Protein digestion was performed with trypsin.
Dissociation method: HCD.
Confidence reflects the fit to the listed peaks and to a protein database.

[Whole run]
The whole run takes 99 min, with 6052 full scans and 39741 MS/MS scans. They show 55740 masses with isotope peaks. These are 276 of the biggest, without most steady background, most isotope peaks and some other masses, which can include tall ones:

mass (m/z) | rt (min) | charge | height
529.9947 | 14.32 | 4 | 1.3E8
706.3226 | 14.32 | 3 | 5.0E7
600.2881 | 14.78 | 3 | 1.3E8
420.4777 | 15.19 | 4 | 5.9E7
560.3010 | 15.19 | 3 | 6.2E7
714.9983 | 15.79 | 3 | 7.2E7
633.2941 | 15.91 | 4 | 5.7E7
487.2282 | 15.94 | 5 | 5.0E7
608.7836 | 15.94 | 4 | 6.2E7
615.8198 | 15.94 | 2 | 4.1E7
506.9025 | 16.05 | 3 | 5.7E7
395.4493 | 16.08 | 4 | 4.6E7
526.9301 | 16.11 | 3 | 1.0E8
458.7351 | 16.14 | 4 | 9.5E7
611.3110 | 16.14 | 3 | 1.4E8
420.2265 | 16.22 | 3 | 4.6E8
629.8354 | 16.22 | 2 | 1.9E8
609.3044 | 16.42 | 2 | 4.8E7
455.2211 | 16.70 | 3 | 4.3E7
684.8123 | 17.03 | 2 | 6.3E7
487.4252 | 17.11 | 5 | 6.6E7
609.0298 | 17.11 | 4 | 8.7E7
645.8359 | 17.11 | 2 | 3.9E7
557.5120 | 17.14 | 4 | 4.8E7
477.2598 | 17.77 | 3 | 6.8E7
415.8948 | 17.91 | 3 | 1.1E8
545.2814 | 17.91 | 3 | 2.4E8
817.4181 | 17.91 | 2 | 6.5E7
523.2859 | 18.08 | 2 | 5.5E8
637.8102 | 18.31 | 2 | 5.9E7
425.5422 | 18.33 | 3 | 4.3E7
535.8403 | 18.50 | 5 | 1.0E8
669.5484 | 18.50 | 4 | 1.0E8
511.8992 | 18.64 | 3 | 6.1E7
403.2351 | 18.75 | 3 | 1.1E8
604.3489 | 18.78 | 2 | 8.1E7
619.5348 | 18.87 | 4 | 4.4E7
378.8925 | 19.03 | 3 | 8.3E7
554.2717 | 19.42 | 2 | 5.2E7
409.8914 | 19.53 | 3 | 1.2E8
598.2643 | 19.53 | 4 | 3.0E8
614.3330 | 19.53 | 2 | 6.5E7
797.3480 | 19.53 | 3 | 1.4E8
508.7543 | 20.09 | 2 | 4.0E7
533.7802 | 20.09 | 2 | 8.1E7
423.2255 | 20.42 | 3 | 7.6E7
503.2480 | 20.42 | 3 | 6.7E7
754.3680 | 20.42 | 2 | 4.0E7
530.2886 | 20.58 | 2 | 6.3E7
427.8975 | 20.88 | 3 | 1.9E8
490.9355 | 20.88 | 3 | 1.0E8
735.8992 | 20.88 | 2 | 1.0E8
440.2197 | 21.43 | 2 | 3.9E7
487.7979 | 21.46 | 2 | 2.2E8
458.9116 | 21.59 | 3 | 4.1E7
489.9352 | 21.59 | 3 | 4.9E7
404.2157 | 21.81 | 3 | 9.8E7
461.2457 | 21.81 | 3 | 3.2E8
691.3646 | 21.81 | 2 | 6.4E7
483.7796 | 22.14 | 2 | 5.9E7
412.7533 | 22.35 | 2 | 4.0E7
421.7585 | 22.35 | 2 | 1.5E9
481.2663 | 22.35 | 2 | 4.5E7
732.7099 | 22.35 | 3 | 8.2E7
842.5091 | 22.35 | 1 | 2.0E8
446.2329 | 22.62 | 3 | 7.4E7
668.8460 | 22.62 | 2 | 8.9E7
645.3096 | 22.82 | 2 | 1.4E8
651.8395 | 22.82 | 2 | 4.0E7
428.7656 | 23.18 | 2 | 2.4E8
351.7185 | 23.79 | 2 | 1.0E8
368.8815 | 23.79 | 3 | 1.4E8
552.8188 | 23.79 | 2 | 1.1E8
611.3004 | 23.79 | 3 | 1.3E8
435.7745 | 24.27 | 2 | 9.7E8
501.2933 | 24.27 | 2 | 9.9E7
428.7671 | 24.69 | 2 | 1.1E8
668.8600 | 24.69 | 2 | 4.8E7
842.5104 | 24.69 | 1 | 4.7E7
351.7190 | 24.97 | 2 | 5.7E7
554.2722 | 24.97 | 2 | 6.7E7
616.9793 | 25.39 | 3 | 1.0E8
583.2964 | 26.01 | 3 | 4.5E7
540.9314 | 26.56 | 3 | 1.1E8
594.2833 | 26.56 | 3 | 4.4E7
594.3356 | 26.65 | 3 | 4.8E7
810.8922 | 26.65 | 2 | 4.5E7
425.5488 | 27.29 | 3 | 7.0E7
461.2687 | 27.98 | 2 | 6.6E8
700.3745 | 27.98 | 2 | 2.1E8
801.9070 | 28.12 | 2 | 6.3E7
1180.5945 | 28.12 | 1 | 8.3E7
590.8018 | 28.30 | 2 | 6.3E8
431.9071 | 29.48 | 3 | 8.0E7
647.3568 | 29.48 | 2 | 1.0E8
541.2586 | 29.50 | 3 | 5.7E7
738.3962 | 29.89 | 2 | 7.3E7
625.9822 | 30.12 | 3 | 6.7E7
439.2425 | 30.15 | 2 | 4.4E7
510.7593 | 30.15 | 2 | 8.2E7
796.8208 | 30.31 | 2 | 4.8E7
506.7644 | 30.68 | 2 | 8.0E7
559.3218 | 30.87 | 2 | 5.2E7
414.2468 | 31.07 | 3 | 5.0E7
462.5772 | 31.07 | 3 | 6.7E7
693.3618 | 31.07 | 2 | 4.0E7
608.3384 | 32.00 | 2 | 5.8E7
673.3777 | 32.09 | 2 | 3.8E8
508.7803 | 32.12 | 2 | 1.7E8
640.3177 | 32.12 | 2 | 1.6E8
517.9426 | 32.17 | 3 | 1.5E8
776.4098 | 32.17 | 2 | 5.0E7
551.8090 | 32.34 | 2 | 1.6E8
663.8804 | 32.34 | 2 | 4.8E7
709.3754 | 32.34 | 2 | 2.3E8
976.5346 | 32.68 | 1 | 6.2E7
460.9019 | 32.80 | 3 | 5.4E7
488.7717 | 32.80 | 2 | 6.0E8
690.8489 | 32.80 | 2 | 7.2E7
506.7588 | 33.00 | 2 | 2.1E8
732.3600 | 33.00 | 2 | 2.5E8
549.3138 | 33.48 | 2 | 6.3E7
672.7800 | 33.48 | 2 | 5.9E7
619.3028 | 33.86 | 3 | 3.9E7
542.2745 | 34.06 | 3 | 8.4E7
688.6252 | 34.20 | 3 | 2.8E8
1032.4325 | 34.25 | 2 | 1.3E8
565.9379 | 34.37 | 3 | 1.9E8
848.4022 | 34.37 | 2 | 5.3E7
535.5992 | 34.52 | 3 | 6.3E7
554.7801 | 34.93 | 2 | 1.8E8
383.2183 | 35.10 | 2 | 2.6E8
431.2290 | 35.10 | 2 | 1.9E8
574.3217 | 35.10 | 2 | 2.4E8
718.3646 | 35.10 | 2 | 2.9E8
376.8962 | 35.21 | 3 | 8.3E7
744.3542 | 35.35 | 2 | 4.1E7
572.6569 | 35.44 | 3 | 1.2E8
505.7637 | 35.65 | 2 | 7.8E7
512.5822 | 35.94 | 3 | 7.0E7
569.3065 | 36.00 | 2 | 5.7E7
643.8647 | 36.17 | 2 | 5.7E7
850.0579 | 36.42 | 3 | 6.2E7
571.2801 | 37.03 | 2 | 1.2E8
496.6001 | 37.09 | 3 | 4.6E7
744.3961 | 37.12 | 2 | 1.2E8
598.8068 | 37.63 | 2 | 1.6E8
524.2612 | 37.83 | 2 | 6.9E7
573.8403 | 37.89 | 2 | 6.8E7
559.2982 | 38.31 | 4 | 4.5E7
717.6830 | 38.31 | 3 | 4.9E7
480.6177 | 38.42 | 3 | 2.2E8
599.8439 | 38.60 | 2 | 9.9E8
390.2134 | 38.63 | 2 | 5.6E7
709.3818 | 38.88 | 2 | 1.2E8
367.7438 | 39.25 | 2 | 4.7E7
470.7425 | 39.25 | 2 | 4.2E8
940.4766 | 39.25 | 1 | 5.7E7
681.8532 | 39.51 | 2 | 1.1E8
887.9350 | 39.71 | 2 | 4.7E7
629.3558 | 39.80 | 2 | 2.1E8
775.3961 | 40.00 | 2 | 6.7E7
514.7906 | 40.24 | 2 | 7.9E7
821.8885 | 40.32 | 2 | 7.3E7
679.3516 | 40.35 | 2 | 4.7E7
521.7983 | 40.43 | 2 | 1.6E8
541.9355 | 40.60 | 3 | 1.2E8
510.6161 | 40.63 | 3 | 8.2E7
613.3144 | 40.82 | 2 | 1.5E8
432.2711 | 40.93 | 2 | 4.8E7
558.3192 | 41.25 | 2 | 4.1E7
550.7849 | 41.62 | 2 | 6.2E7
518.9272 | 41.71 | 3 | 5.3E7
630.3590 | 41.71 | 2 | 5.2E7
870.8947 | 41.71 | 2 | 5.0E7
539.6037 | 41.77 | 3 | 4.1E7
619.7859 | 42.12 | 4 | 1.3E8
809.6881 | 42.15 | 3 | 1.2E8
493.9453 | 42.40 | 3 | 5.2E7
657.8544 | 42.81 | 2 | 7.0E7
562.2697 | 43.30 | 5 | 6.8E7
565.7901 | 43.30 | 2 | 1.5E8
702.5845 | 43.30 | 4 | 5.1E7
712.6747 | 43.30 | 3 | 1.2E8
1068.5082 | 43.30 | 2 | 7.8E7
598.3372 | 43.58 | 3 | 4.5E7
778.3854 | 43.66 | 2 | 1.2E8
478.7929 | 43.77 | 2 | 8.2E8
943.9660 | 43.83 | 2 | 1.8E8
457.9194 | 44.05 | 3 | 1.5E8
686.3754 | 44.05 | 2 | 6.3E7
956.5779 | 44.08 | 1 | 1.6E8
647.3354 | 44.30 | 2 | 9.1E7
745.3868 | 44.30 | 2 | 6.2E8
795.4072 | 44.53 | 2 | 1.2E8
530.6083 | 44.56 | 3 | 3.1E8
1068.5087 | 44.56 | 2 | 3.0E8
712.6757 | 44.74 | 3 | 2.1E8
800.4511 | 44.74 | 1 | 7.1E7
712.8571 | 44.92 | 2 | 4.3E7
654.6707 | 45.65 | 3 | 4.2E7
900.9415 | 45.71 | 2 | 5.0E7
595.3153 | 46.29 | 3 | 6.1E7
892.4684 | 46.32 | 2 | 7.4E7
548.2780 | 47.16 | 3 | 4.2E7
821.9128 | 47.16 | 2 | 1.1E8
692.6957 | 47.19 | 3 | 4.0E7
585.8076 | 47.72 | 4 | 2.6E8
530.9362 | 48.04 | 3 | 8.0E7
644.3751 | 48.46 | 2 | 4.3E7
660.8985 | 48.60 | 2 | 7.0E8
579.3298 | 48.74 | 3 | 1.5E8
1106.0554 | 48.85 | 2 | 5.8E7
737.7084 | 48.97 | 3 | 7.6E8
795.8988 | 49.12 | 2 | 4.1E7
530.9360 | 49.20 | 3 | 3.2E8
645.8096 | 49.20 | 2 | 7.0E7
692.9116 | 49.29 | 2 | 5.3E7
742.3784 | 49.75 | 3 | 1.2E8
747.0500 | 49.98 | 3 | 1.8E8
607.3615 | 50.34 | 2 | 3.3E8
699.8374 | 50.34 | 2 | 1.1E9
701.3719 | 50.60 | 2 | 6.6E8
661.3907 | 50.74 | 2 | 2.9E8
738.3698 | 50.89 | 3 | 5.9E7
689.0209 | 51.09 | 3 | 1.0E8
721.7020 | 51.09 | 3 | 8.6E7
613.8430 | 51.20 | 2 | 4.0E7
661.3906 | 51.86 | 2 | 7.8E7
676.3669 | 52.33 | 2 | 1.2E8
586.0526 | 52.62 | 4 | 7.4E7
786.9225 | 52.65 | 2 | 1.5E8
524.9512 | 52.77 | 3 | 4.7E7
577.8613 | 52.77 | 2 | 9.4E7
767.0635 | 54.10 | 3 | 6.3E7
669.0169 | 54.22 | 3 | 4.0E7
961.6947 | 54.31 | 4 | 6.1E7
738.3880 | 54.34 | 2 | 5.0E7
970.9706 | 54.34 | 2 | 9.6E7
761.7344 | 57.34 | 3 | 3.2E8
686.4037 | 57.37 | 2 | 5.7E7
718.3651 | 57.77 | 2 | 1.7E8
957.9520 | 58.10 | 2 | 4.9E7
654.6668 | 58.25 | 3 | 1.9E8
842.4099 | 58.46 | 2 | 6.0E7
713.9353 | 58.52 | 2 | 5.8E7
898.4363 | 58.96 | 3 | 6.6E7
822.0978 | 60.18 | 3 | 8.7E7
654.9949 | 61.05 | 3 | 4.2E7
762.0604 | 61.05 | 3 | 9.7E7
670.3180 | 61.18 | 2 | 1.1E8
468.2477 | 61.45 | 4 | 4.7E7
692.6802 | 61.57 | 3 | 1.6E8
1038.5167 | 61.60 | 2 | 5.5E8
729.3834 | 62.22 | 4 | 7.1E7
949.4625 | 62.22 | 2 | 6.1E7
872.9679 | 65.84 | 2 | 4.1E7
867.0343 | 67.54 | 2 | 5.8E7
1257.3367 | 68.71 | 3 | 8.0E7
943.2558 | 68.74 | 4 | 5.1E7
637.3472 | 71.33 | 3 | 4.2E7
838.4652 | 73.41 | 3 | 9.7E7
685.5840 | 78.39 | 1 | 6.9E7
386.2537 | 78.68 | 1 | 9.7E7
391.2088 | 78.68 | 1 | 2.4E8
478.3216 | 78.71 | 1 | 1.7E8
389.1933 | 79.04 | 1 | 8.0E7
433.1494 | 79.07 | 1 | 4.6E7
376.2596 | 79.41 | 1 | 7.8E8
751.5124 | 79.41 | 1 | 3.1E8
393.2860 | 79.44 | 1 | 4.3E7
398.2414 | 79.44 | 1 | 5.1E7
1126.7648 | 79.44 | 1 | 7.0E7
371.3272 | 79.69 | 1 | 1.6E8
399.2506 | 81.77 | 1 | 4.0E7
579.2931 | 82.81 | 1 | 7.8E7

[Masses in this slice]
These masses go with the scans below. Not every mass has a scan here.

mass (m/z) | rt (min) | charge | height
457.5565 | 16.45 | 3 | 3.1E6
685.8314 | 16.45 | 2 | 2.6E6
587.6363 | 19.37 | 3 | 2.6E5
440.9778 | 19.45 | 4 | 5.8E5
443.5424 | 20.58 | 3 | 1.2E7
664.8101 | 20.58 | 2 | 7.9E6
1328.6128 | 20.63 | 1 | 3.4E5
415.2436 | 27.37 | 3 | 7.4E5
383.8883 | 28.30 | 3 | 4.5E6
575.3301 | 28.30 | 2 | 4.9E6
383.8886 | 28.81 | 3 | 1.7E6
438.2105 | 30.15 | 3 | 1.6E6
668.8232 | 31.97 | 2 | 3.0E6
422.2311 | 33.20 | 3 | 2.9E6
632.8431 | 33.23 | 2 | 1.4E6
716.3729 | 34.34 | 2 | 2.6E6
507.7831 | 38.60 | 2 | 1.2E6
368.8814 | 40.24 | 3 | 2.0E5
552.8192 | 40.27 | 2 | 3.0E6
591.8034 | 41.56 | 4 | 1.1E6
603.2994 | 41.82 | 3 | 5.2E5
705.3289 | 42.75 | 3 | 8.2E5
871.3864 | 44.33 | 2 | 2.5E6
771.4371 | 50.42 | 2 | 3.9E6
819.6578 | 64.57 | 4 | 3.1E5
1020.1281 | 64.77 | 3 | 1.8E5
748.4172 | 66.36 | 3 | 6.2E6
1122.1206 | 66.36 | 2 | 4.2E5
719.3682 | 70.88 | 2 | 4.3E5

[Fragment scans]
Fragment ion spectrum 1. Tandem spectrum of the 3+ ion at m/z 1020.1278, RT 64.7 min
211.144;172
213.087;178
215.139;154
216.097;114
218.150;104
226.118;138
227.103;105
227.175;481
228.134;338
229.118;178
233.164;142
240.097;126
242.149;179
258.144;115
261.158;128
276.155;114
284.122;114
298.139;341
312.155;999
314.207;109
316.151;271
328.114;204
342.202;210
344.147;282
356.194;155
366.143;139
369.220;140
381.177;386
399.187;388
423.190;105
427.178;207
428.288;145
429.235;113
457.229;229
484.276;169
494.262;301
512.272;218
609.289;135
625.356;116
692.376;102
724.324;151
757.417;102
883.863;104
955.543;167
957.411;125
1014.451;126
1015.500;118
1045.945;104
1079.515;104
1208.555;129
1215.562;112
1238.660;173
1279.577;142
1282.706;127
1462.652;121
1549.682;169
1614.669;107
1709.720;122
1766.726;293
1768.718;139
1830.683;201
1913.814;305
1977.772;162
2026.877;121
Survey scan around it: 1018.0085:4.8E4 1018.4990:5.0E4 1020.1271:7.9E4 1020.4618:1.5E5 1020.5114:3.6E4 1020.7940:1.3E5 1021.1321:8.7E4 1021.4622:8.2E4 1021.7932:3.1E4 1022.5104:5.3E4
ID: LLDDPVDSIIFGC(cam)SSC(cam)AEEEERLM(ox)EK
How sure: 0.90
Fragment ions:
- b2, 227.175
- y15-CH4SO, 1766.726
- b4, 457.229
- b3, 342.202
- y13-CH4SO, 1549.682
- y10, 1279.577
- y9, 1208.555
- precursor-NH3^3+, 1014.451
- y14-CH4SO, 1709.720
- y17-CH4SO, 2026.877
- y12-CH4SO, 1462.652
- y8-CH4SO, 1015.500
- y2-H2O, 258.144
- y2, 276.155
- a4, 429.235
- a3, 314.207
- y3, 423.190
- y17^2+, 1045.945
- y5, 692.376
- y6-CH4SO, 757.417

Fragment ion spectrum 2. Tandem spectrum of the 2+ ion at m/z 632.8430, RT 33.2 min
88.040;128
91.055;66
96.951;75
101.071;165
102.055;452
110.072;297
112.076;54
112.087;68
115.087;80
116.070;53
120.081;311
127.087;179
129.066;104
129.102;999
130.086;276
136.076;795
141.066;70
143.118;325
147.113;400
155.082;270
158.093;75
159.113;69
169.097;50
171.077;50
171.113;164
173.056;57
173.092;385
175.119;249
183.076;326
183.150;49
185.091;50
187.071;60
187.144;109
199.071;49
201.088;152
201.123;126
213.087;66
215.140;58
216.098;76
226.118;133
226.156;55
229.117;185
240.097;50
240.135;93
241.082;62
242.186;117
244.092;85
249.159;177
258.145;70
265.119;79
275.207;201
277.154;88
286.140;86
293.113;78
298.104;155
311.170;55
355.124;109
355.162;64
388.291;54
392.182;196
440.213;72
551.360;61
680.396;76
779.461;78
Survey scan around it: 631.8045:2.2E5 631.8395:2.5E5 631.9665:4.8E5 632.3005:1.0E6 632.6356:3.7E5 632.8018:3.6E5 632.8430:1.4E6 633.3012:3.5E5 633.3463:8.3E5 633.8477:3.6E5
ID: EADGIVEYLKK
How sure: 0.99
Fragment ions:
- y1-H2O, 129.102
- imm(Y), 136.076
- a1, 102.055
- y1, 147.113
- a2, 173.092
- b2-H2O, 183.076
- y1-NH3, 130.086
- y2, 275.207
- internal-VEY, 392.182
- b3-H2O, 298.104
- b2, 201.088
- imm(D), 88.040
- b4-H2O, 355.124
- internal-DGI, 286.140
- internal-ADG, 244.092
- y6, 779.461
- y5, 680.396
- y4, 551.360
- y3, 388.291

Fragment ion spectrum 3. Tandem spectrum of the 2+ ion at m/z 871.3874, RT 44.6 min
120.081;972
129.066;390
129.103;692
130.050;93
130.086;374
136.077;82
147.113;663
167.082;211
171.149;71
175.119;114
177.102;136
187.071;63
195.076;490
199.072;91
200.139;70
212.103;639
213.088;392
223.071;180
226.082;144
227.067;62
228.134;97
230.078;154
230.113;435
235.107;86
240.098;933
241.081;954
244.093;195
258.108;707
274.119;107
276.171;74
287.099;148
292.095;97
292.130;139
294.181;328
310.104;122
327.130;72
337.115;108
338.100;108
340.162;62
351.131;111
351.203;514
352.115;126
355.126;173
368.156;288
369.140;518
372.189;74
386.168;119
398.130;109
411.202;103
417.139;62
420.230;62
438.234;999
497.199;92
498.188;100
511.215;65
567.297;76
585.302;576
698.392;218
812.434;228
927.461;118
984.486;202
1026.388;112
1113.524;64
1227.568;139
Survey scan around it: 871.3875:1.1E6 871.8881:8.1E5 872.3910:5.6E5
ID: QEQENEGN(deam)NIFSGFK
How sure: 0.95
Fragment ions:
- y4, 438.234
- imm(F), 120.081
- b2-NH3, 241.081
- b2-H2O, 240.098
- b2, 258.108
- y1-H2O, 129.103
- y1, 147.113
- y5, 585.302
- b3-NH3, 369.140
- y3, 351.203
- a2, 230.113
- y1-NH3, 130.086
- y2, 294.181
- b3-H2O, 368.156
- y7, 812.434
- y6, 698.392
- y9, 984.486
- internal-EN, 244.093
- internal-N(deam)N, 230.078
- internal-GN(deam)N, 287.099
- internal-EN-H2O, 226.082
- y11, 1227.568
- internal-FSG, 292.130
- b3, 386.168
- y8, 927.461
- b9-H2O, 1026.388
- internal-FSG-H2O, 274.119
- b4-NH3, 498.188
- internal-NI, 228.134
- b4-H2O, 497.199
- internal-FS, 235.107
- y5-H2O, 567.297
- y2-H2O, 276.171
- internal-NI-CO, 200.139
- y10, 1113.524
- internal-EG, 187.071
- y4-H2O, 420.230

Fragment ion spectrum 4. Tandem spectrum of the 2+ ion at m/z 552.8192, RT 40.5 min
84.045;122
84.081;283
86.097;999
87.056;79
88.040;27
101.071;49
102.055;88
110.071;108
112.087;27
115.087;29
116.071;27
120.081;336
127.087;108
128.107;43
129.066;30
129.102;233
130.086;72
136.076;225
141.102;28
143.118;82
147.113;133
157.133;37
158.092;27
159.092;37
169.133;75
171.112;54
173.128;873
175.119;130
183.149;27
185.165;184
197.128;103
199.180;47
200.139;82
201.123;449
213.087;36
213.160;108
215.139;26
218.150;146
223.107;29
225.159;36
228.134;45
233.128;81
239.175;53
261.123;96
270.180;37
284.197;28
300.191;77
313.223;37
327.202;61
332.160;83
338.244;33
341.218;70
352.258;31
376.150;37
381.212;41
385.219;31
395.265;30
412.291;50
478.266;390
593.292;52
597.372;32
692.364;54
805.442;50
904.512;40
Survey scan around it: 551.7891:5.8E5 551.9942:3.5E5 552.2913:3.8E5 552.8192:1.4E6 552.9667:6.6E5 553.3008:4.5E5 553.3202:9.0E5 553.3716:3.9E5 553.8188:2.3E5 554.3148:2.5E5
ID: SIVLVDPYAK
How sure: 0.99
Fragment ions:
- imm(L/I), 86.097
- a2, 173.128
- b2, 201.123
- y4, 478.266
- imm(K-NH3), 84.081
- y1-H2O, 129.102
- imm(Y), 136.076
- internal-IV-CO, 185.165
- y2, 218.150
- y1, 147.113
- internal-IV, 213.160
- internal-PY, 261.123
- internal-PYA, 332.160
- y2-H2O, 200.139
- internal-PY-CO, 233.128
- b3, 300.191
- y1-NH3, 130.086
- y6, 692.364
- y5, 593.292
- y7, 805.442
- y3, 381.212
- y8, 904.512
- internal-DPY, 376.150
- internal-DP, 213.087
- b4-H2O, 395.265
- imm(D), 88.040

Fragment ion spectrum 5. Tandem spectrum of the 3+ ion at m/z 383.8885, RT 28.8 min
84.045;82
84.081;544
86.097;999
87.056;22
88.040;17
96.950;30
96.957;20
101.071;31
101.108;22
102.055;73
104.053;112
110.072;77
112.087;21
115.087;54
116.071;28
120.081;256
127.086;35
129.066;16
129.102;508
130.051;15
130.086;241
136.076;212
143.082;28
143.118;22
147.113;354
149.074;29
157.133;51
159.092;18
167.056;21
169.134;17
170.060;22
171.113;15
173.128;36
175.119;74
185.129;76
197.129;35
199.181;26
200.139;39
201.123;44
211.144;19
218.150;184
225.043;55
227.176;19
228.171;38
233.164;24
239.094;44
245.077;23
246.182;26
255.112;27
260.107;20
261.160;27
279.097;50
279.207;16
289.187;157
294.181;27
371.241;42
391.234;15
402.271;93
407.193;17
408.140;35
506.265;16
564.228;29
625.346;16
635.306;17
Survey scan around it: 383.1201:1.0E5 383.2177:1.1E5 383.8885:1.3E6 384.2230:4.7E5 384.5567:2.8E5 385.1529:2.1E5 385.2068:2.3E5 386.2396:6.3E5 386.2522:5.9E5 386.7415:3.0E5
ID: VKYDELLAAK
How sure: 0.99
Fragment ions:
- imm(L/I), 86.097
- imm(K-NH3), 84.081
- y1-H2O, 129.102
- y1, 147.113
- y1-NH3, 130.086
- imm(Y), 136.076
- y2, 218.150
- y3, 289.187
- y4, 402.271
- imm(E-H2O), 84.045
- internal-LA, 185.129
- imm(E), 102.055
- internal-AA-CO, 115.087
- internal-LA-CO, 157.133
- internal-YD, 279.097
- y2-NH3, 201.123
- y2-H2O, 200.139
- b2, 228.171
- internal-YDE, 408.140
- internal-AA, 143.082
- internal-LL-CO, 199.181
- internal-DE, 245.077
- imm(K), 101.108
- internal-LL, 227.176
- b2-NH3, 211.144
- b5, 635.306
- internal-KYD, 407.193
- imm(D), 88.040
- b4, 506.265
- b3, 391.234

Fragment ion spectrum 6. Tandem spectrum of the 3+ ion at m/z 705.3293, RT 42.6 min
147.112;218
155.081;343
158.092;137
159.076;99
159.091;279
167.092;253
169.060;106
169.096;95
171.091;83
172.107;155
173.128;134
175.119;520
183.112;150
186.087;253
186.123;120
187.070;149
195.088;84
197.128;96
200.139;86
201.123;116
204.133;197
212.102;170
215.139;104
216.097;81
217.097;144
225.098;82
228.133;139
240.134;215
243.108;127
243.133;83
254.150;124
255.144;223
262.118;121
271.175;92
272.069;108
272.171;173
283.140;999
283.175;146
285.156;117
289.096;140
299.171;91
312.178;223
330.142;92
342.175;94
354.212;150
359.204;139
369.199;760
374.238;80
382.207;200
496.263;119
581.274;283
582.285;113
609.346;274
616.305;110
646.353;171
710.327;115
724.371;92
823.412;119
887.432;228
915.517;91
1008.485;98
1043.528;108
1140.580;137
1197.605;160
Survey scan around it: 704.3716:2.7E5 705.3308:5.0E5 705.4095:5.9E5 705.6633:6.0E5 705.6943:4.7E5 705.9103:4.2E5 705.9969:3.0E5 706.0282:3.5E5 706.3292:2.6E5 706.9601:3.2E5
ID: FNQC(cam)QLDSINALEPDH(cam)R
How sure: 0.35
Other possibilities: other (confidence 0.65)
Fragment ions:
- y2, 369.199
- y1, 175.119
- y4, 581.274
- y1-NH3, 158.092
- b2, 262.118
- y6, 823.412
- y5, 710.327
- y8, 1008.485

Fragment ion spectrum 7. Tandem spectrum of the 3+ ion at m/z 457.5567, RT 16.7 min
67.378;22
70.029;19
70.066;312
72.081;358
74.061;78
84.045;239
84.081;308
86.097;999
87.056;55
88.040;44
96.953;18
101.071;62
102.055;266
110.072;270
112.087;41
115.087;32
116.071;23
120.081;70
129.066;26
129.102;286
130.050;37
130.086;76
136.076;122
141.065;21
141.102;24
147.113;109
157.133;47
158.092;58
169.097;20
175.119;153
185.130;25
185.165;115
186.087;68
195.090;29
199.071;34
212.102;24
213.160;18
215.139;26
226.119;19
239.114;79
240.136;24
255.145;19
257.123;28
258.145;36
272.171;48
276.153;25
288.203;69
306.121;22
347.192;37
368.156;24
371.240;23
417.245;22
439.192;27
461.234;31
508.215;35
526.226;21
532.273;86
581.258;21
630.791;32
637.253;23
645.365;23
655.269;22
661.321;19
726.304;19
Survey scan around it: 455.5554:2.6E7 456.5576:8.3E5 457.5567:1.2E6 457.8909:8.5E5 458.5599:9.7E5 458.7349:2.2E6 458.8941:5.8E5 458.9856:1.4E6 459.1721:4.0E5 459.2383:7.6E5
ID: HTEASEALANAEK
How sure: 0.99
Fragment ions:
- imm(L/I), 86.097
- imm(K-NH3), 84.081
- y1-H2O, 129.102
- imm(H), 110.072
- imm(E), 102.055
- imm(E-H2O), 84.045
- y1, 147.113
- y5, 532.273
- b2, 239.114
- y1^2+, 74.061
- y1-NH3, 130.086
- imm(N), 87.056
- y3, 347.192
- y2-H2O, 258.145
- b5-H2O, 508.215
- y4, 461.234
- internal-ANA, 257.123
- b4, 439.192
- y2, 276.153
- b3, 368.156
- b6-H2O, 637.253
- y6, 645.365
- b6, 655.269
- b5, 526.226
- b7, 726.304

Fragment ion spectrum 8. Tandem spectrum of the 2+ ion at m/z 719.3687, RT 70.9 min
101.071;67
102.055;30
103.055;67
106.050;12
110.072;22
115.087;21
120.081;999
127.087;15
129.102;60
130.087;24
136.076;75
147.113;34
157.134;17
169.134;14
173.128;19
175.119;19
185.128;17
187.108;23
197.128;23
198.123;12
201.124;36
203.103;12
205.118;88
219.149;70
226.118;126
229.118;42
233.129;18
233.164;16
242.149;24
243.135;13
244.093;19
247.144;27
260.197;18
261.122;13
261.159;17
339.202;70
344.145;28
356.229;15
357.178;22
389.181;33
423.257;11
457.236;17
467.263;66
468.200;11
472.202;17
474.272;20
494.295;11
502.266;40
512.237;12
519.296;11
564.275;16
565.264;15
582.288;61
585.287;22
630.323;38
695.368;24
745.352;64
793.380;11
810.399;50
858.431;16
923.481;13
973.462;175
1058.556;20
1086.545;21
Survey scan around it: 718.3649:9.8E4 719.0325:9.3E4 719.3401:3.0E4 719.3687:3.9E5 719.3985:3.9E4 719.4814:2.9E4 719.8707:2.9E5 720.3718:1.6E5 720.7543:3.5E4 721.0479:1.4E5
ID: YPQLQDLDIFVS
How sure: 0.50
Other possibilities: YPQLQDLDLFVS (confidence 0.50)
These differ only by I and L, which have the same mass.
Fragment ions for the leading candidate:
- imm(F), 120.081
- b8, 973.462
- internal-PQ, 226.118
- y2, 205.118
- imm(Y), 136.076
- internal-FV-CO, 219.149
- internal-PQL, 339.202
- imm(Q), 101.071
- internal-PQLQ, 467.263
- b6, 745.352
- internal-PQLQD, 582.288
- internal-DL, 229.118
- b4, 502.266
- b5, 630.323
- internal-DL-CO, 201.124
- b3, 389.181
- internal-DLD, 344.145
- internal-FV, 247.144
- internal-QL, 242.149
- internal-PQLQDL, 695.368
- y2-H2O, 187.108
- internal-LQD, 357.178
- b9, 1086.545
- a4, 474.272
- a9, 1058.556
- internal-QD, 244.093
- a2, 233.129
- internal-QDLD, 472.202
- internal-IF, 261.159
- b7, 858.431
- internal-IF-CO, 233.164
- b2, 261.122
- internal-PQ-CO, 198.123
- y1, 106.050

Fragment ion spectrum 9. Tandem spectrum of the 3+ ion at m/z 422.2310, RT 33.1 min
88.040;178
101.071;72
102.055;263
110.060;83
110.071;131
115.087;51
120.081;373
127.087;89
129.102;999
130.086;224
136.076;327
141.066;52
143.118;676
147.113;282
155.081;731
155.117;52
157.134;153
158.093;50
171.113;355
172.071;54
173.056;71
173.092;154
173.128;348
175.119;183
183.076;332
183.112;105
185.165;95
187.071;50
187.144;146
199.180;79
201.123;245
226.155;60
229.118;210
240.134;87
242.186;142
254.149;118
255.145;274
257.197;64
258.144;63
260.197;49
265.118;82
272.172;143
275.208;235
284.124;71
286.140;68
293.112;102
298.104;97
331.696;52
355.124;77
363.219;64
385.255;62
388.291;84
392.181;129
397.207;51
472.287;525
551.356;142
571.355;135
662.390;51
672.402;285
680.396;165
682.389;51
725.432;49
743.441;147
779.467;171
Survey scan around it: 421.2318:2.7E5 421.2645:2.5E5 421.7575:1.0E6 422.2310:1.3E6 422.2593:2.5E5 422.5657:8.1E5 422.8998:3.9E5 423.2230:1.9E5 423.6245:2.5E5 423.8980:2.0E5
The same neutral mass as scan 2, at another charge and at about the same time. Shared peaks include scan 2's y1, y2, y3, y4, y5 and y6.
ID: EADGIVEYLKK
How sure: 0.99
Fragment ions:
- y1-H2O, 129.102
- b2-H2O, 183.076
- imm(Y), 136.076
- y1, 147.113
- a1, 102.055
- y2, 275.208
- y1-NH3, 130.086
- imm(D), 88.040
- y6, 779.467
- y5, 680.396
- a2, 173.092
- y4, 551.356
- internal-VEY, 392.181
- b3-H2O, 298.104
- y3, 388.291
- b4-H2O, 355.124
- internal-DGI, 286.140
- y2-H2O, 257.197
- y5-H2O^2+, 331.696
- y5-H2O, 662.390
Another precursor seems to contribute: VATVSLPR (2+, m/z 421.76): b2 171.113, y1 175.119, y2 272.172, y3 385.255, y4 472.287, y5 571.355, y6 672.402, y7 743.441

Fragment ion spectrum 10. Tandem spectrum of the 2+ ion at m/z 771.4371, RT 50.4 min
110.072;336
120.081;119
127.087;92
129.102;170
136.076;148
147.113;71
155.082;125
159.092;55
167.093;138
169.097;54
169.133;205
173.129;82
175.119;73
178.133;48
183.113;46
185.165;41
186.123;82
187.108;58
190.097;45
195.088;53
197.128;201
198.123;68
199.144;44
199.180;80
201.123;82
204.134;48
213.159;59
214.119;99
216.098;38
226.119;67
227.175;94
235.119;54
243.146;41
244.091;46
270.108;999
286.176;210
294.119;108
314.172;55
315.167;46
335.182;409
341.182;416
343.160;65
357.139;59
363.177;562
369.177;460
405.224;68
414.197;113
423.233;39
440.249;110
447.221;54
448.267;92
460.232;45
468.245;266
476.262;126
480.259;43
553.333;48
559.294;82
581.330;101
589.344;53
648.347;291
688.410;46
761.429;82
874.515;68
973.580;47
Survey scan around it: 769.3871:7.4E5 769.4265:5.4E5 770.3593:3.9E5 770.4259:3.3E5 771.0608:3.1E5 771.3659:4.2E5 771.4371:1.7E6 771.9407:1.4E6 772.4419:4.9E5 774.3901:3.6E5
ID: LSPGDVVIIPAGHPVA
How sure: 0.95
Fragment ions:
- imm(H), 110.072
- y7, 648.347
- y3, 286.176
- y8, 761.429
- b2, 201.123
- a2, 173.129
- y4-H2O, 405.224
- y9, 874.515
- y10, 973.580
- b2-H2O, 183.113
- y5, 480.259
- y4, 423.233

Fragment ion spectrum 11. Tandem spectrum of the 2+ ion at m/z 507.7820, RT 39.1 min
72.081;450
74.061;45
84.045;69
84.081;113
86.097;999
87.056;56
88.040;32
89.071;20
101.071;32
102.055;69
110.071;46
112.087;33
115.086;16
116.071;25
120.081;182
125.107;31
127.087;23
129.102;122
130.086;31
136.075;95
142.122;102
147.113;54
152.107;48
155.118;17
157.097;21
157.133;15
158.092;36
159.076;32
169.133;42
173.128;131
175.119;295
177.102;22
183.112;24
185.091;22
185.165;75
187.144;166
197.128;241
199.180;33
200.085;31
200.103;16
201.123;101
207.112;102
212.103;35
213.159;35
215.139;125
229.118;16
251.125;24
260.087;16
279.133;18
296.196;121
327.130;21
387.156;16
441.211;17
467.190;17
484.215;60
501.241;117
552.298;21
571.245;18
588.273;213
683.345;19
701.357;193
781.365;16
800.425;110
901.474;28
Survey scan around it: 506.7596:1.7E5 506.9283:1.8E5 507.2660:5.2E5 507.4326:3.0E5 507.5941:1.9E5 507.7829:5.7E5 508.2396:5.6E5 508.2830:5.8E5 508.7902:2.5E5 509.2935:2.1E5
ID: LTVLSPNDR
How sure: 0.99
Fragment ions:
- imm(L/I), 86.097
- imm(V), 72.081
- y1, 175.119
- b2-H2O, 197.128
- y5, 588.273
- y6, 701.357
- a2, 187.144
- internal-TV-CO, 173.128
- b2, 215.139
- b3-H2O, 296.196
- y4, 501.241
- y7, 800.425
- internal-TV, 201.123
- internal-VL-CO, 185.165
- y4-NH3, 484.215
- imm(N), 87.056
- imm(T), 74.061
- y1-NH3, 158.092
- internal-VL, 213.159
- internal-PN, 212.103
- imm(R-NH3), 112.087
- imm(D), 88.040
- y8, 901.474
- internal-TV-H2O, 183.112
- y4^2+, 251.125
- internal-SP, 185.091
- internal-SP-CO, 157.097
- internal-PND, 327.130
- y6-H2O, 683.345
- y5-NH3, 571.245

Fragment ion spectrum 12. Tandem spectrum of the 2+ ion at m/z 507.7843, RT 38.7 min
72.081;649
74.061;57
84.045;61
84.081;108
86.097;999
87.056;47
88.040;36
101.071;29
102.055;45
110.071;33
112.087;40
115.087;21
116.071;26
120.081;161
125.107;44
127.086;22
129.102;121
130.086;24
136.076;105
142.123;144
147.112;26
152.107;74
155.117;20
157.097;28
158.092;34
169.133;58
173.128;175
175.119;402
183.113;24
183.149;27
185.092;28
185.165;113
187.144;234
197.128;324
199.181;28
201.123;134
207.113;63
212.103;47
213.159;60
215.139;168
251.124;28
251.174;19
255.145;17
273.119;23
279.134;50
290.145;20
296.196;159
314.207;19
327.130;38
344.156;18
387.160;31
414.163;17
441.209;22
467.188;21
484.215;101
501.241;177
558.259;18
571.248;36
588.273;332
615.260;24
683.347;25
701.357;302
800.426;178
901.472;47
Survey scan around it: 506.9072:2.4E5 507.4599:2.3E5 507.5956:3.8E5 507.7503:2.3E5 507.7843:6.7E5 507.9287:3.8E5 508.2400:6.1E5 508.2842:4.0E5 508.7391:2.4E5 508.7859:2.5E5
Same precursor as scan 11 and at about the same time. The peaks in common include scan 11's b2, y1, y4, y4^2+, y5, y6, y7 and y8.
ID: LTVLSPNDR
How sure: 0.99
Fragment ions:
- imm(L/I), 86.097
- imm(V), 72.081
- y1, 175.119
- y5, 588.273
- b2-H2O, 197.128
- y6, 701.357
- a2, 187.144
- y7, 800.426
- y4, 501.241
- internal-TV-CO, 173.128
- b2, 215.139
- b3-H2O, 296.196
- internal-TV, 201.123
- internal-VL-CO, 185.165
- y4-NH3, 484.215
- internal-VL, 213.159
- imm(T), 74.061
- imm(N), 87.056
- internal-PN, 212.103
- y8, 901.472
- imm(R-NH3), 112.087
- internal-PND, 327.130
- y5-NH3, 571.248
- imm(D), 88.040
- y1-NH3, 158.092
- y3-NH3, 387.160
- internal-SP, 185.092
- internal-SP-CO, 157.097
- y4^2+, 251.124
- y6-H2O, 683.347
- internal-TV-H2O, 183.113
- y2-NH3, 273.119
- y2, 290.145
- b3, 314.207
- internal-SPND, 414.163

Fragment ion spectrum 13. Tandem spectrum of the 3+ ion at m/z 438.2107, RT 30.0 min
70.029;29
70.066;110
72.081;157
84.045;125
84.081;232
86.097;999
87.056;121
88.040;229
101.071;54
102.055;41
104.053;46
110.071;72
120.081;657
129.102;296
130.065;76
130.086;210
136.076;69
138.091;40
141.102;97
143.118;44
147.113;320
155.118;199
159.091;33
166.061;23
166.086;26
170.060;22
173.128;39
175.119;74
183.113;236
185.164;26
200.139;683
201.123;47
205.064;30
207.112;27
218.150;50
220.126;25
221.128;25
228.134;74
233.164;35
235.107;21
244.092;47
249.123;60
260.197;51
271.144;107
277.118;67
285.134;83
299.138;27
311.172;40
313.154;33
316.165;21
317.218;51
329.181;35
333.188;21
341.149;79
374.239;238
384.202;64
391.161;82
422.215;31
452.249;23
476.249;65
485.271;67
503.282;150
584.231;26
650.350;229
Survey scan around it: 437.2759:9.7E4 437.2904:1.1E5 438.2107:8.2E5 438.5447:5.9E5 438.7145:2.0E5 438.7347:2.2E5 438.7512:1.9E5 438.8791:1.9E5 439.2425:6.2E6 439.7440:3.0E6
ID: FHVMAQM(ox)SFAK
How sure: 0.65
Other possibilities: FHVM(ox)AQMSFAK (confidence 0.30)
Localization is not certain.
Fragment ions for the leading candidate:
- y2-H2O, 200.139
- imm(F), 120.081
- y1, 147.113
- y1-H2O, 129.102
- y3^2+, 183.113
- imm(K-NH3), 84.081
- y1-NH3, 130.086
- imm(V), 72.081
- imm(Q-NH3), 84.045
- b2, 285.134
- imm(H), 110.071
- b3, 384.202
- b4-H2O^2+, 249.123
- imm(Q), 101.071
- y2, 218.150
- y2-NH3, 201.123
- imm(M), 104.053
- y4, 452.249

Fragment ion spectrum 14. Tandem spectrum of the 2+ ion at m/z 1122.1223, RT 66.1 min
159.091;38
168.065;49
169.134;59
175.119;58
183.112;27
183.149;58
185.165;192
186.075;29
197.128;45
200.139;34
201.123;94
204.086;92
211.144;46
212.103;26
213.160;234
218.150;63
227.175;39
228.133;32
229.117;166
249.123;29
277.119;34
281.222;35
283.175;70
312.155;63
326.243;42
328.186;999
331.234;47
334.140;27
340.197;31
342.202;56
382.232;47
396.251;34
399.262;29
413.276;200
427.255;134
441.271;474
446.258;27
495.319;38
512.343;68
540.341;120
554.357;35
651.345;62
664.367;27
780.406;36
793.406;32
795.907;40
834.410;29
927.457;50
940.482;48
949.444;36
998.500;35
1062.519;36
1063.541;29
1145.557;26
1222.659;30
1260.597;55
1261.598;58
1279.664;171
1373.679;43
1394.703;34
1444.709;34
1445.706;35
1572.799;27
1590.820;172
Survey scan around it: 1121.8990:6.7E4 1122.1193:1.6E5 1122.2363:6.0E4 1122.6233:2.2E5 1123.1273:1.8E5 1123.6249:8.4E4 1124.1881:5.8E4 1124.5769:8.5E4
ID: LVDLVIPVN(deam)GPGKFEAFDLAK
How sure: 0.99
Fragment ions:
- b3, 328.186
- b4, 441.271
- b2, 213.160
- a4, 413.276
- a2, 185.165
- y15, 1590.820
- y12, 1279.664
- internal-DL, 229.117
- internal-VDLV, 427.255
- b5, 540.341
- y2-NH3, 201.123
- internal-PGK, 283.175
- a5, 512.343
- y2, 218.150
- internal-PVN(deam), 312.155
- internal-PV-CO, 169.134
- internal-IP-CO, 183.149
- y8, 940.482
- y3, 331.234
- internal-IP, 211.144
- internal-PV, 197.128
- internal-LVI, 326.243
- y15^2+, 795.907
- internal-FE, 277.119
- y2-H2O, 200.139
- y13, 1394.703
- y7, 793.406
- internal-GPGK, 340.197
- y11, 1222.659
- internal-FE-CO, 249.123
- y6, 664.367
- internal-AFD, 334.140
- y15-H2O, 1572.799
- y4, 446.258
- internal-GPG, 212.103

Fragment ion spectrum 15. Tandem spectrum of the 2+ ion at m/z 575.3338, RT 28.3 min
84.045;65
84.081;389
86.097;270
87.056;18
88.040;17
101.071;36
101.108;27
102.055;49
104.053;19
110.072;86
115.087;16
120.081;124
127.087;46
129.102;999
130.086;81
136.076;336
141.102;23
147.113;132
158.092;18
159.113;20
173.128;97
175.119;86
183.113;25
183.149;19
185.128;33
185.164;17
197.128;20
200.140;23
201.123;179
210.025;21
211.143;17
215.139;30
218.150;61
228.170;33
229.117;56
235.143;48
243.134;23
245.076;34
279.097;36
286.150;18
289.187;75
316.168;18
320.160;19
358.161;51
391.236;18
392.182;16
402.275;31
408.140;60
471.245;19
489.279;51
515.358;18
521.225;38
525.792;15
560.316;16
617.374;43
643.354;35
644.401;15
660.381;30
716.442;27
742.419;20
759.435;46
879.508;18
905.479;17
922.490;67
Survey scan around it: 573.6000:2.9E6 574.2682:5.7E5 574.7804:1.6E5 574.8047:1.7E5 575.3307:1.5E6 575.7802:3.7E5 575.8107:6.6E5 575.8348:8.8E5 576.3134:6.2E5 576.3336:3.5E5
The same neutral mass as scan 5, in a different charge state and at about the same time. The peaks in common include scan 5's b2, b3, y1, y2, y3 and y4.
ID: VKYDELLAAK
How sure: 0.90
Fragment ions:
- y1-H2O, 129.102
- imm(K-NH3), 84.081
- imm(Y), 136.076
- imm(L/I), 86.097
- y2-NH3, 201.123
- y1, 147.113
- y1-NH3, 130.086
- y3, 289.187
- y8, 922.490
- imm(E-H2O), 84.045
- y2, 218.150
- internal-YDE, 408.140
- internal-DEL, 358.161
- imm(E), 102.055
- y7, 759.435
- internal-YDEL, 521.225
- b2, 228.170
- y4, 402.275
- imm(K), 101.108
- y2-H2O, 200.140
- internal-DELL, 471.245
- y5, 515.358
- b3, 391.236
- imm(D), 88.040
- b2-NH3, 211.143
- y8-NH3, 905.479
- y9^2+, 525.792
- y6, 644.401

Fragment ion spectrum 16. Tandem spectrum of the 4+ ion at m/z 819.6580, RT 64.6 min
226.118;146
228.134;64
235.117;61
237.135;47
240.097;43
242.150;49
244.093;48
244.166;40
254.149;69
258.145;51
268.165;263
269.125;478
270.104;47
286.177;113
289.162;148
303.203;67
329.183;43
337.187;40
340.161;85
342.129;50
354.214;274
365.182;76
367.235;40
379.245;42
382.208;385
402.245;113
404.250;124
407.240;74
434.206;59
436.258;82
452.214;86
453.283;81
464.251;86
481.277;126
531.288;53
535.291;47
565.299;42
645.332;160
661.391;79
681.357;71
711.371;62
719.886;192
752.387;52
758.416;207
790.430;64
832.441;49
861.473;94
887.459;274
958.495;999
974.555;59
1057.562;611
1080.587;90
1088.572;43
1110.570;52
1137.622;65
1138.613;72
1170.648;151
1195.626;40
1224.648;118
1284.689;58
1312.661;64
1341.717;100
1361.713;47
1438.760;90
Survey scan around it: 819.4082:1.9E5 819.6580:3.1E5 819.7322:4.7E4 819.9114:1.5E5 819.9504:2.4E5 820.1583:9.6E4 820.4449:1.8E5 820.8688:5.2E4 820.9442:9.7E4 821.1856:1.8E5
ID: ASLGLVHPSQANELYDSMHSYLAESGITGVK at M+1
How sure: 0.90
Fragment ions:
- y4, 404.250
- y12, 1224.648
- y3-NH3, 286.177
- y9, 861.473
- y7, 661.391
- y13^2+, 681.357
- b3-H2O, 254.149
- y3, 303.203
- y11, 1137.622
- y8, 790.430
- y10, 974.555
- b11^2+, 531.288
- y13, 1361.713
- b4, 329.183
- a3, 244.166

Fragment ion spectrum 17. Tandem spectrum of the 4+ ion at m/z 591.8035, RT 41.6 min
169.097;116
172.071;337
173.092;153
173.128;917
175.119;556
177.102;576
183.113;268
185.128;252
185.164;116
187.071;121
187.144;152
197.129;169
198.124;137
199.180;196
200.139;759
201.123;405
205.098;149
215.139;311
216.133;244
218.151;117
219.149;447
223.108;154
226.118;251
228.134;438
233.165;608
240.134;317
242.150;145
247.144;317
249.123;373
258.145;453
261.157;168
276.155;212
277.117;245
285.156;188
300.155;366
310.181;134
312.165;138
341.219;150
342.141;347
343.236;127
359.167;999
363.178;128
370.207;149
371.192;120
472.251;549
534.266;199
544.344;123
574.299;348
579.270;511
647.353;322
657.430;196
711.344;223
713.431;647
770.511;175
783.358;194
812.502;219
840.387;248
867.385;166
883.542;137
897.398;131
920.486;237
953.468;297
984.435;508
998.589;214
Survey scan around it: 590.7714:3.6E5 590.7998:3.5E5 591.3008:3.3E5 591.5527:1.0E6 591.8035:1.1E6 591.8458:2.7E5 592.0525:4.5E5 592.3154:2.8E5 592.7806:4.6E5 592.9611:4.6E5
ID: GFSKNILEASYNTRYETIEK at M+1
How sure: 0.60
Other possibilities: other (confidence 0.40)
Fragment ions:
- a2, 177.102
- b9-NH3^2+, 472.251
- y2-H2O, 258.145
- b6, 647.353
- y7-H2O, 920.486
- y2, 276.155
- b5, 534.266
- b2, 205.098

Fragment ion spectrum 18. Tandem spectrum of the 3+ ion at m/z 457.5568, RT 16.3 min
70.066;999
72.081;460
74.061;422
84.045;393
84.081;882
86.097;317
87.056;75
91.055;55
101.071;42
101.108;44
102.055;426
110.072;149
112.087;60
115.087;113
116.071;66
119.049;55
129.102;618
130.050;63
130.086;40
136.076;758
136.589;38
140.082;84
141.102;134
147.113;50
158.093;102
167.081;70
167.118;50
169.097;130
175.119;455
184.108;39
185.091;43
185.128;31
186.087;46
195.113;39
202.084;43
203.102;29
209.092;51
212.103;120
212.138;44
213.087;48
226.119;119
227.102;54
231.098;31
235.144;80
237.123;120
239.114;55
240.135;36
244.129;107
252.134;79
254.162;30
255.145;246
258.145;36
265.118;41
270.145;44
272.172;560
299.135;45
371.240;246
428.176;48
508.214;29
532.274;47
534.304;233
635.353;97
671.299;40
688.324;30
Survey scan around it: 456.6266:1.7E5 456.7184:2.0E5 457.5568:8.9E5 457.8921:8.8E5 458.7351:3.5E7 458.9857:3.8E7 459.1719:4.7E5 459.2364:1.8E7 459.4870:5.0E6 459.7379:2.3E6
The same precursor as scan 7 and at about the same time. The peaks in common include scan 7's b2, y1, y1^2+ and y5.
ID: HTEASEALANAEK
How sure: 0.85
Other possibilities: other (confidence 0.15)
Fragment ions:
- imm(K-NH3), 84.081
- y1-H2O, 129.102
- imm(E), 102.055
- y1^2+, 74.061
- imm(E-H2O), 84.045
- imm(L/I), 86.097
- imm(H), 110.072
- imm(N), 87.056
- b2, 239.114
- y1, 147.113
- y5, 532.274
- imm(K), 101.108
- y1-NH3, 130.086
- y2-H2O, 258.145
- b5-H2O, 508.214

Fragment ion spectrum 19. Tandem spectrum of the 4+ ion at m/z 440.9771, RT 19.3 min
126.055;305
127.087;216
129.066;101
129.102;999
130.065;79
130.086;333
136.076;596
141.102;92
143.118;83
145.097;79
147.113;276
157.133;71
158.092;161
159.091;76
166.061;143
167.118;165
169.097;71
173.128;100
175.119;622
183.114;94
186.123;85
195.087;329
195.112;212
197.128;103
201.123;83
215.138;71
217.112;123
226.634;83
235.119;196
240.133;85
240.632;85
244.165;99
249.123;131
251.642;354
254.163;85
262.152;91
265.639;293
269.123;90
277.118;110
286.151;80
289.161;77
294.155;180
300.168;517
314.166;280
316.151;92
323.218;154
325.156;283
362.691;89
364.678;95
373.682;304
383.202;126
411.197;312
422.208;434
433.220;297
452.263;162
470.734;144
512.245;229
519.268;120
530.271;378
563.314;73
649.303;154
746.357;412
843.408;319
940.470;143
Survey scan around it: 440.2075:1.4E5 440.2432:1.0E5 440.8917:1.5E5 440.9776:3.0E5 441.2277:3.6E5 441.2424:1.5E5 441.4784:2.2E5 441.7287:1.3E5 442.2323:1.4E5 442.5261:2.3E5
ID: FERPPPPPPPHSSYR
How sure: 0.99
Fragment ions:
- y1, 175.119
- imm(Y), 136.076
- y7^2+, 422.208
- y6, 746.357
- b4, 530.271
- y7, 843.408
- y6^2+, 373.682
- b3, 433.220
- b4^2+, 265.639
- y5^2+, 325.156
- b5^2+, 314.166
- y4, 512.245
- internal-PP, 195.112
- internal-PH, 235.119
- internal-PP-CO, 167.118
- y1-NH3, 158.092
- y5, 649.303
- y8^2+, 470.734
- y8, 940.470
- a2, 249.123
- internal-ERP, 383.202
- b3^2+, 217.112
- b2, 277.118
- y6-H2O^2+, 364.678
- y5-H2O^2+, 316.151
- b6^2+, 362.691
- internal-RP, 254.163
- internal-ER, 286.151

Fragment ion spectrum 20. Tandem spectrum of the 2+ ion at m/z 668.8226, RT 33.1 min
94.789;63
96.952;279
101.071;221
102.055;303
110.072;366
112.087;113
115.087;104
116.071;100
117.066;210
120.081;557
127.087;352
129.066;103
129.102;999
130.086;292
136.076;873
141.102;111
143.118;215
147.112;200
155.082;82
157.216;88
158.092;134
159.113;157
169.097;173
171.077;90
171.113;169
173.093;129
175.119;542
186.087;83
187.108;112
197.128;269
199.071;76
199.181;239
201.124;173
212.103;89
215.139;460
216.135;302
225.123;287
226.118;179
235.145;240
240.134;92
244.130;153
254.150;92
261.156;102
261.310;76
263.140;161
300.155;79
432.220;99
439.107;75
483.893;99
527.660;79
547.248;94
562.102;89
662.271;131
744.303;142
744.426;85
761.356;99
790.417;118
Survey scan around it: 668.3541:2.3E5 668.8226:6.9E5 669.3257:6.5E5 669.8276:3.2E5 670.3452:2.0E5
ID: ELGLYVDDNGNK
How sure: 0.99
Fragment ions:
- y1-H2O, 129.102
- imm(Y), 136.076
- a2, 215.139
- a1, 102.055
- y1-NH3, 130.086
- b2-H2O, 225.123
- y1, 147.112
- y2-NH3, 244.130
- y6, 662.271
- y2, 261.156
- y7, 761.356
- y4, 432.220
- y5, 547.248
- b3, 300.155

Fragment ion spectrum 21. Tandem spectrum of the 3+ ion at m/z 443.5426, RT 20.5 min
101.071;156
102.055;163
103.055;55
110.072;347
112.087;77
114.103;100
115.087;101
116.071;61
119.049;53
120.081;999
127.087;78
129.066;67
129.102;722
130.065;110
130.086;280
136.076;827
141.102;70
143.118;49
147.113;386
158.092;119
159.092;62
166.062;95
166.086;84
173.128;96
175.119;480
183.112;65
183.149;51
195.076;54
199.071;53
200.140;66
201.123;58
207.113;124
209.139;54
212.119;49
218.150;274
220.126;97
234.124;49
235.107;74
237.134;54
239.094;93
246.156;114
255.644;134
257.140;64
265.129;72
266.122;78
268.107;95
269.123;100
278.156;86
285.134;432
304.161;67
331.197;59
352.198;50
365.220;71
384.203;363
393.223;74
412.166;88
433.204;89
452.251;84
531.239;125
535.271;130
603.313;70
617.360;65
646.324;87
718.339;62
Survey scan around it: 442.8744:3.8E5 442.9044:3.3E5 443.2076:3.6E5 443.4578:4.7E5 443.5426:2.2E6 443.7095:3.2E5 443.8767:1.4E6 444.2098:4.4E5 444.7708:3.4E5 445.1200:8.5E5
ID: FHVM(ox)AQM(ox)SFAK
How sure: 0.99
Fragment ions:
- imm(F), 120.081
- y1-H2O, 129.102
- b2, 285.134
- y1, 147.113
- b3, 384.203
- imm(H), 110.072
- y1-NH3, 130.086
- y2, 218.150
- imm(Q), 101.071
- b4, 531.239
- y4, 452.251
- b4^2+, 266.122
- y3, 365.220
- y2-H2O, 200.140
- y3^2+, 183.112
- a2, 257.140
- y2-NH3, 201.123

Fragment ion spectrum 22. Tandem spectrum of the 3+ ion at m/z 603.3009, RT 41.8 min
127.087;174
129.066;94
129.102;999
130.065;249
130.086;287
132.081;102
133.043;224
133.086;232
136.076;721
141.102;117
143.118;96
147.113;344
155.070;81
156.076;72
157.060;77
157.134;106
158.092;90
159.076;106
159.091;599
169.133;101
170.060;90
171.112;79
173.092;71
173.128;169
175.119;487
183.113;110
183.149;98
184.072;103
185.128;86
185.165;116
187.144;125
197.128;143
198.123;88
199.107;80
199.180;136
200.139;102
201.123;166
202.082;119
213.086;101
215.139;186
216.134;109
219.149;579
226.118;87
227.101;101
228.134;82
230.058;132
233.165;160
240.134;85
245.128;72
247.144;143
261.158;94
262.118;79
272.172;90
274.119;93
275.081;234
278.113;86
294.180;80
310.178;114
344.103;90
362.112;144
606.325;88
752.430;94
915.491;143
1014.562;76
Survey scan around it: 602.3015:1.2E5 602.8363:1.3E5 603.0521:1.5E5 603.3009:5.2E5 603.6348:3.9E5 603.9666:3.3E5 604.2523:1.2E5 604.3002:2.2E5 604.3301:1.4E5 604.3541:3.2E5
ID: FVC(cam)NSWVYNSKLYK
How sure: 0.90
Fragment ions:
- y1-H2O, 129.102
- imm(Y), 136.076
- imm(W), 159.091
- a2, 219.149
- y1, 147.113
- y1-NH3, 130.086
- imm(C(cam)), 133.043
- internal-C(cam)NS, 362.112
- y7, 915.491
- b2, 247.144
- y2, 310.178
- y6, 752.430
- internal-C(cam)NS-H2O, 344.103
- y8, 1014.562

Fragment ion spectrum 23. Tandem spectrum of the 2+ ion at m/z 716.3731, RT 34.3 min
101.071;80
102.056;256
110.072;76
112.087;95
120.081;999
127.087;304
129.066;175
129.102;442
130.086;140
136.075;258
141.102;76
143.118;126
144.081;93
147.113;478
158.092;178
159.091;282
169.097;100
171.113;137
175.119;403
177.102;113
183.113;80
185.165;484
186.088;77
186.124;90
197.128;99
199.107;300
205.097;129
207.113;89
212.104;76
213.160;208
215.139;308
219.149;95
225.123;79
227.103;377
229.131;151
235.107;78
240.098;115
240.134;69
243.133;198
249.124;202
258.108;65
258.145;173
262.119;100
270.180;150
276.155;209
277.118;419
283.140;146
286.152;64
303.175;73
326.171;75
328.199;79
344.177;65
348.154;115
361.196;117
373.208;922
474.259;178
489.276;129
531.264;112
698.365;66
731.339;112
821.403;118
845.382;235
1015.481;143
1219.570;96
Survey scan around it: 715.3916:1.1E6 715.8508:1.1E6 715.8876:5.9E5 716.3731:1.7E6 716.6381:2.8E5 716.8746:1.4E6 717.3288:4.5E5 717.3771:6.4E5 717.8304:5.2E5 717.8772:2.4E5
ID: LVGFGINAENNQR
How sure: 0.99
Fragment ions:
- imm(F), 120.081
- a2, 185.165
- y1, 175.119
- imm(E), 102.056
- y7, 845.382
- b2, 213.160
- y1-NH3, 158.092
- b3, 270.180
- y9, 1015.481
- y6, 731.339
- y4, 531.264
- internal-GFG, 262.119
- y11, 1219.570
- imm(R-NH3), 112.087
- imm(Q), 101.071
- y2, 303.175
- y2-NH3, 286.152

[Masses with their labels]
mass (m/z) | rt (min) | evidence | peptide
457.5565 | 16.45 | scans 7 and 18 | HTEASEALANAEK
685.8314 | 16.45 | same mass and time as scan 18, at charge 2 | HTEASEALANAEK
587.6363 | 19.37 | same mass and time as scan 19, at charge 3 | FERPPPPPPPHSSYR
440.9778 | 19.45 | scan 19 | FERPPPPPPPHSSYR
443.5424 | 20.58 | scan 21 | FHVM(ox)AQM(ox)SFAK
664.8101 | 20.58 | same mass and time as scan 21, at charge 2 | FHVM(ox)AQM(ox)SFAK
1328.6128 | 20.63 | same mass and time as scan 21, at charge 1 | FHVM(ox)AQM(ox)SFAK
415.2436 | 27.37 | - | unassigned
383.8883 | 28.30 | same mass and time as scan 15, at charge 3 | VKYDELLAAK
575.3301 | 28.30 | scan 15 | VKYDELLAAK
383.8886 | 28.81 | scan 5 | VKYDELLAAK
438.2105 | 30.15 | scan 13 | FHVMAQM(ox)SFAK (site uncertain)
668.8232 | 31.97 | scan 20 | ELGLYVDDNGNK
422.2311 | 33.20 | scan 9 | EADGIVEYLKK
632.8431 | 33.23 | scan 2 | EADGIVEYLKK
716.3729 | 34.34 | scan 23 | LVGFGINAENNQR
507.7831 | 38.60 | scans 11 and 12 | LTVLSPNDR
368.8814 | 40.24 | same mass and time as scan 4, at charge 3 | SIVLVDPYAK
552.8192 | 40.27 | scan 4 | SIVLVDPYAK
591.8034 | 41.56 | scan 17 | GFSKNILEASYNTRYETIEK at M+1 (uncertain)
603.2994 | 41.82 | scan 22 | FVC(cam)NSWVYNSKLYK
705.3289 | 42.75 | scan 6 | FNQC(cam)QLDSINALEPDH(cam)R (only a guess)
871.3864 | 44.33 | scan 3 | QEQENEGN(deam)NIFSGFK
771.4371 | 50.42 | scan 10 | LSPGDVVIIPAGHPVA
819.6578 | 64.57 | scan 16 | ASLGLVHPSQANELYDSMHSYLAESGITGVK at M+1
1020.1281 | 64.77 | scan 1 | LLDDPVDSIIFGC(cam)SSC(cam)AEEEERLM(ox)EK
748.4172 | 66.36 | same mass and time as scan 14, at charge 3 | LVDLVIPVN(deam)GPGKFEAFDLAK
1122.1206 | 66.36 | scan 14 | LVDLVIPVN(deam)GPGKFEAFDLAK
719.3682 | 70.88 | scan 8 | YPQLQDLDIFVS (I or L uncertain)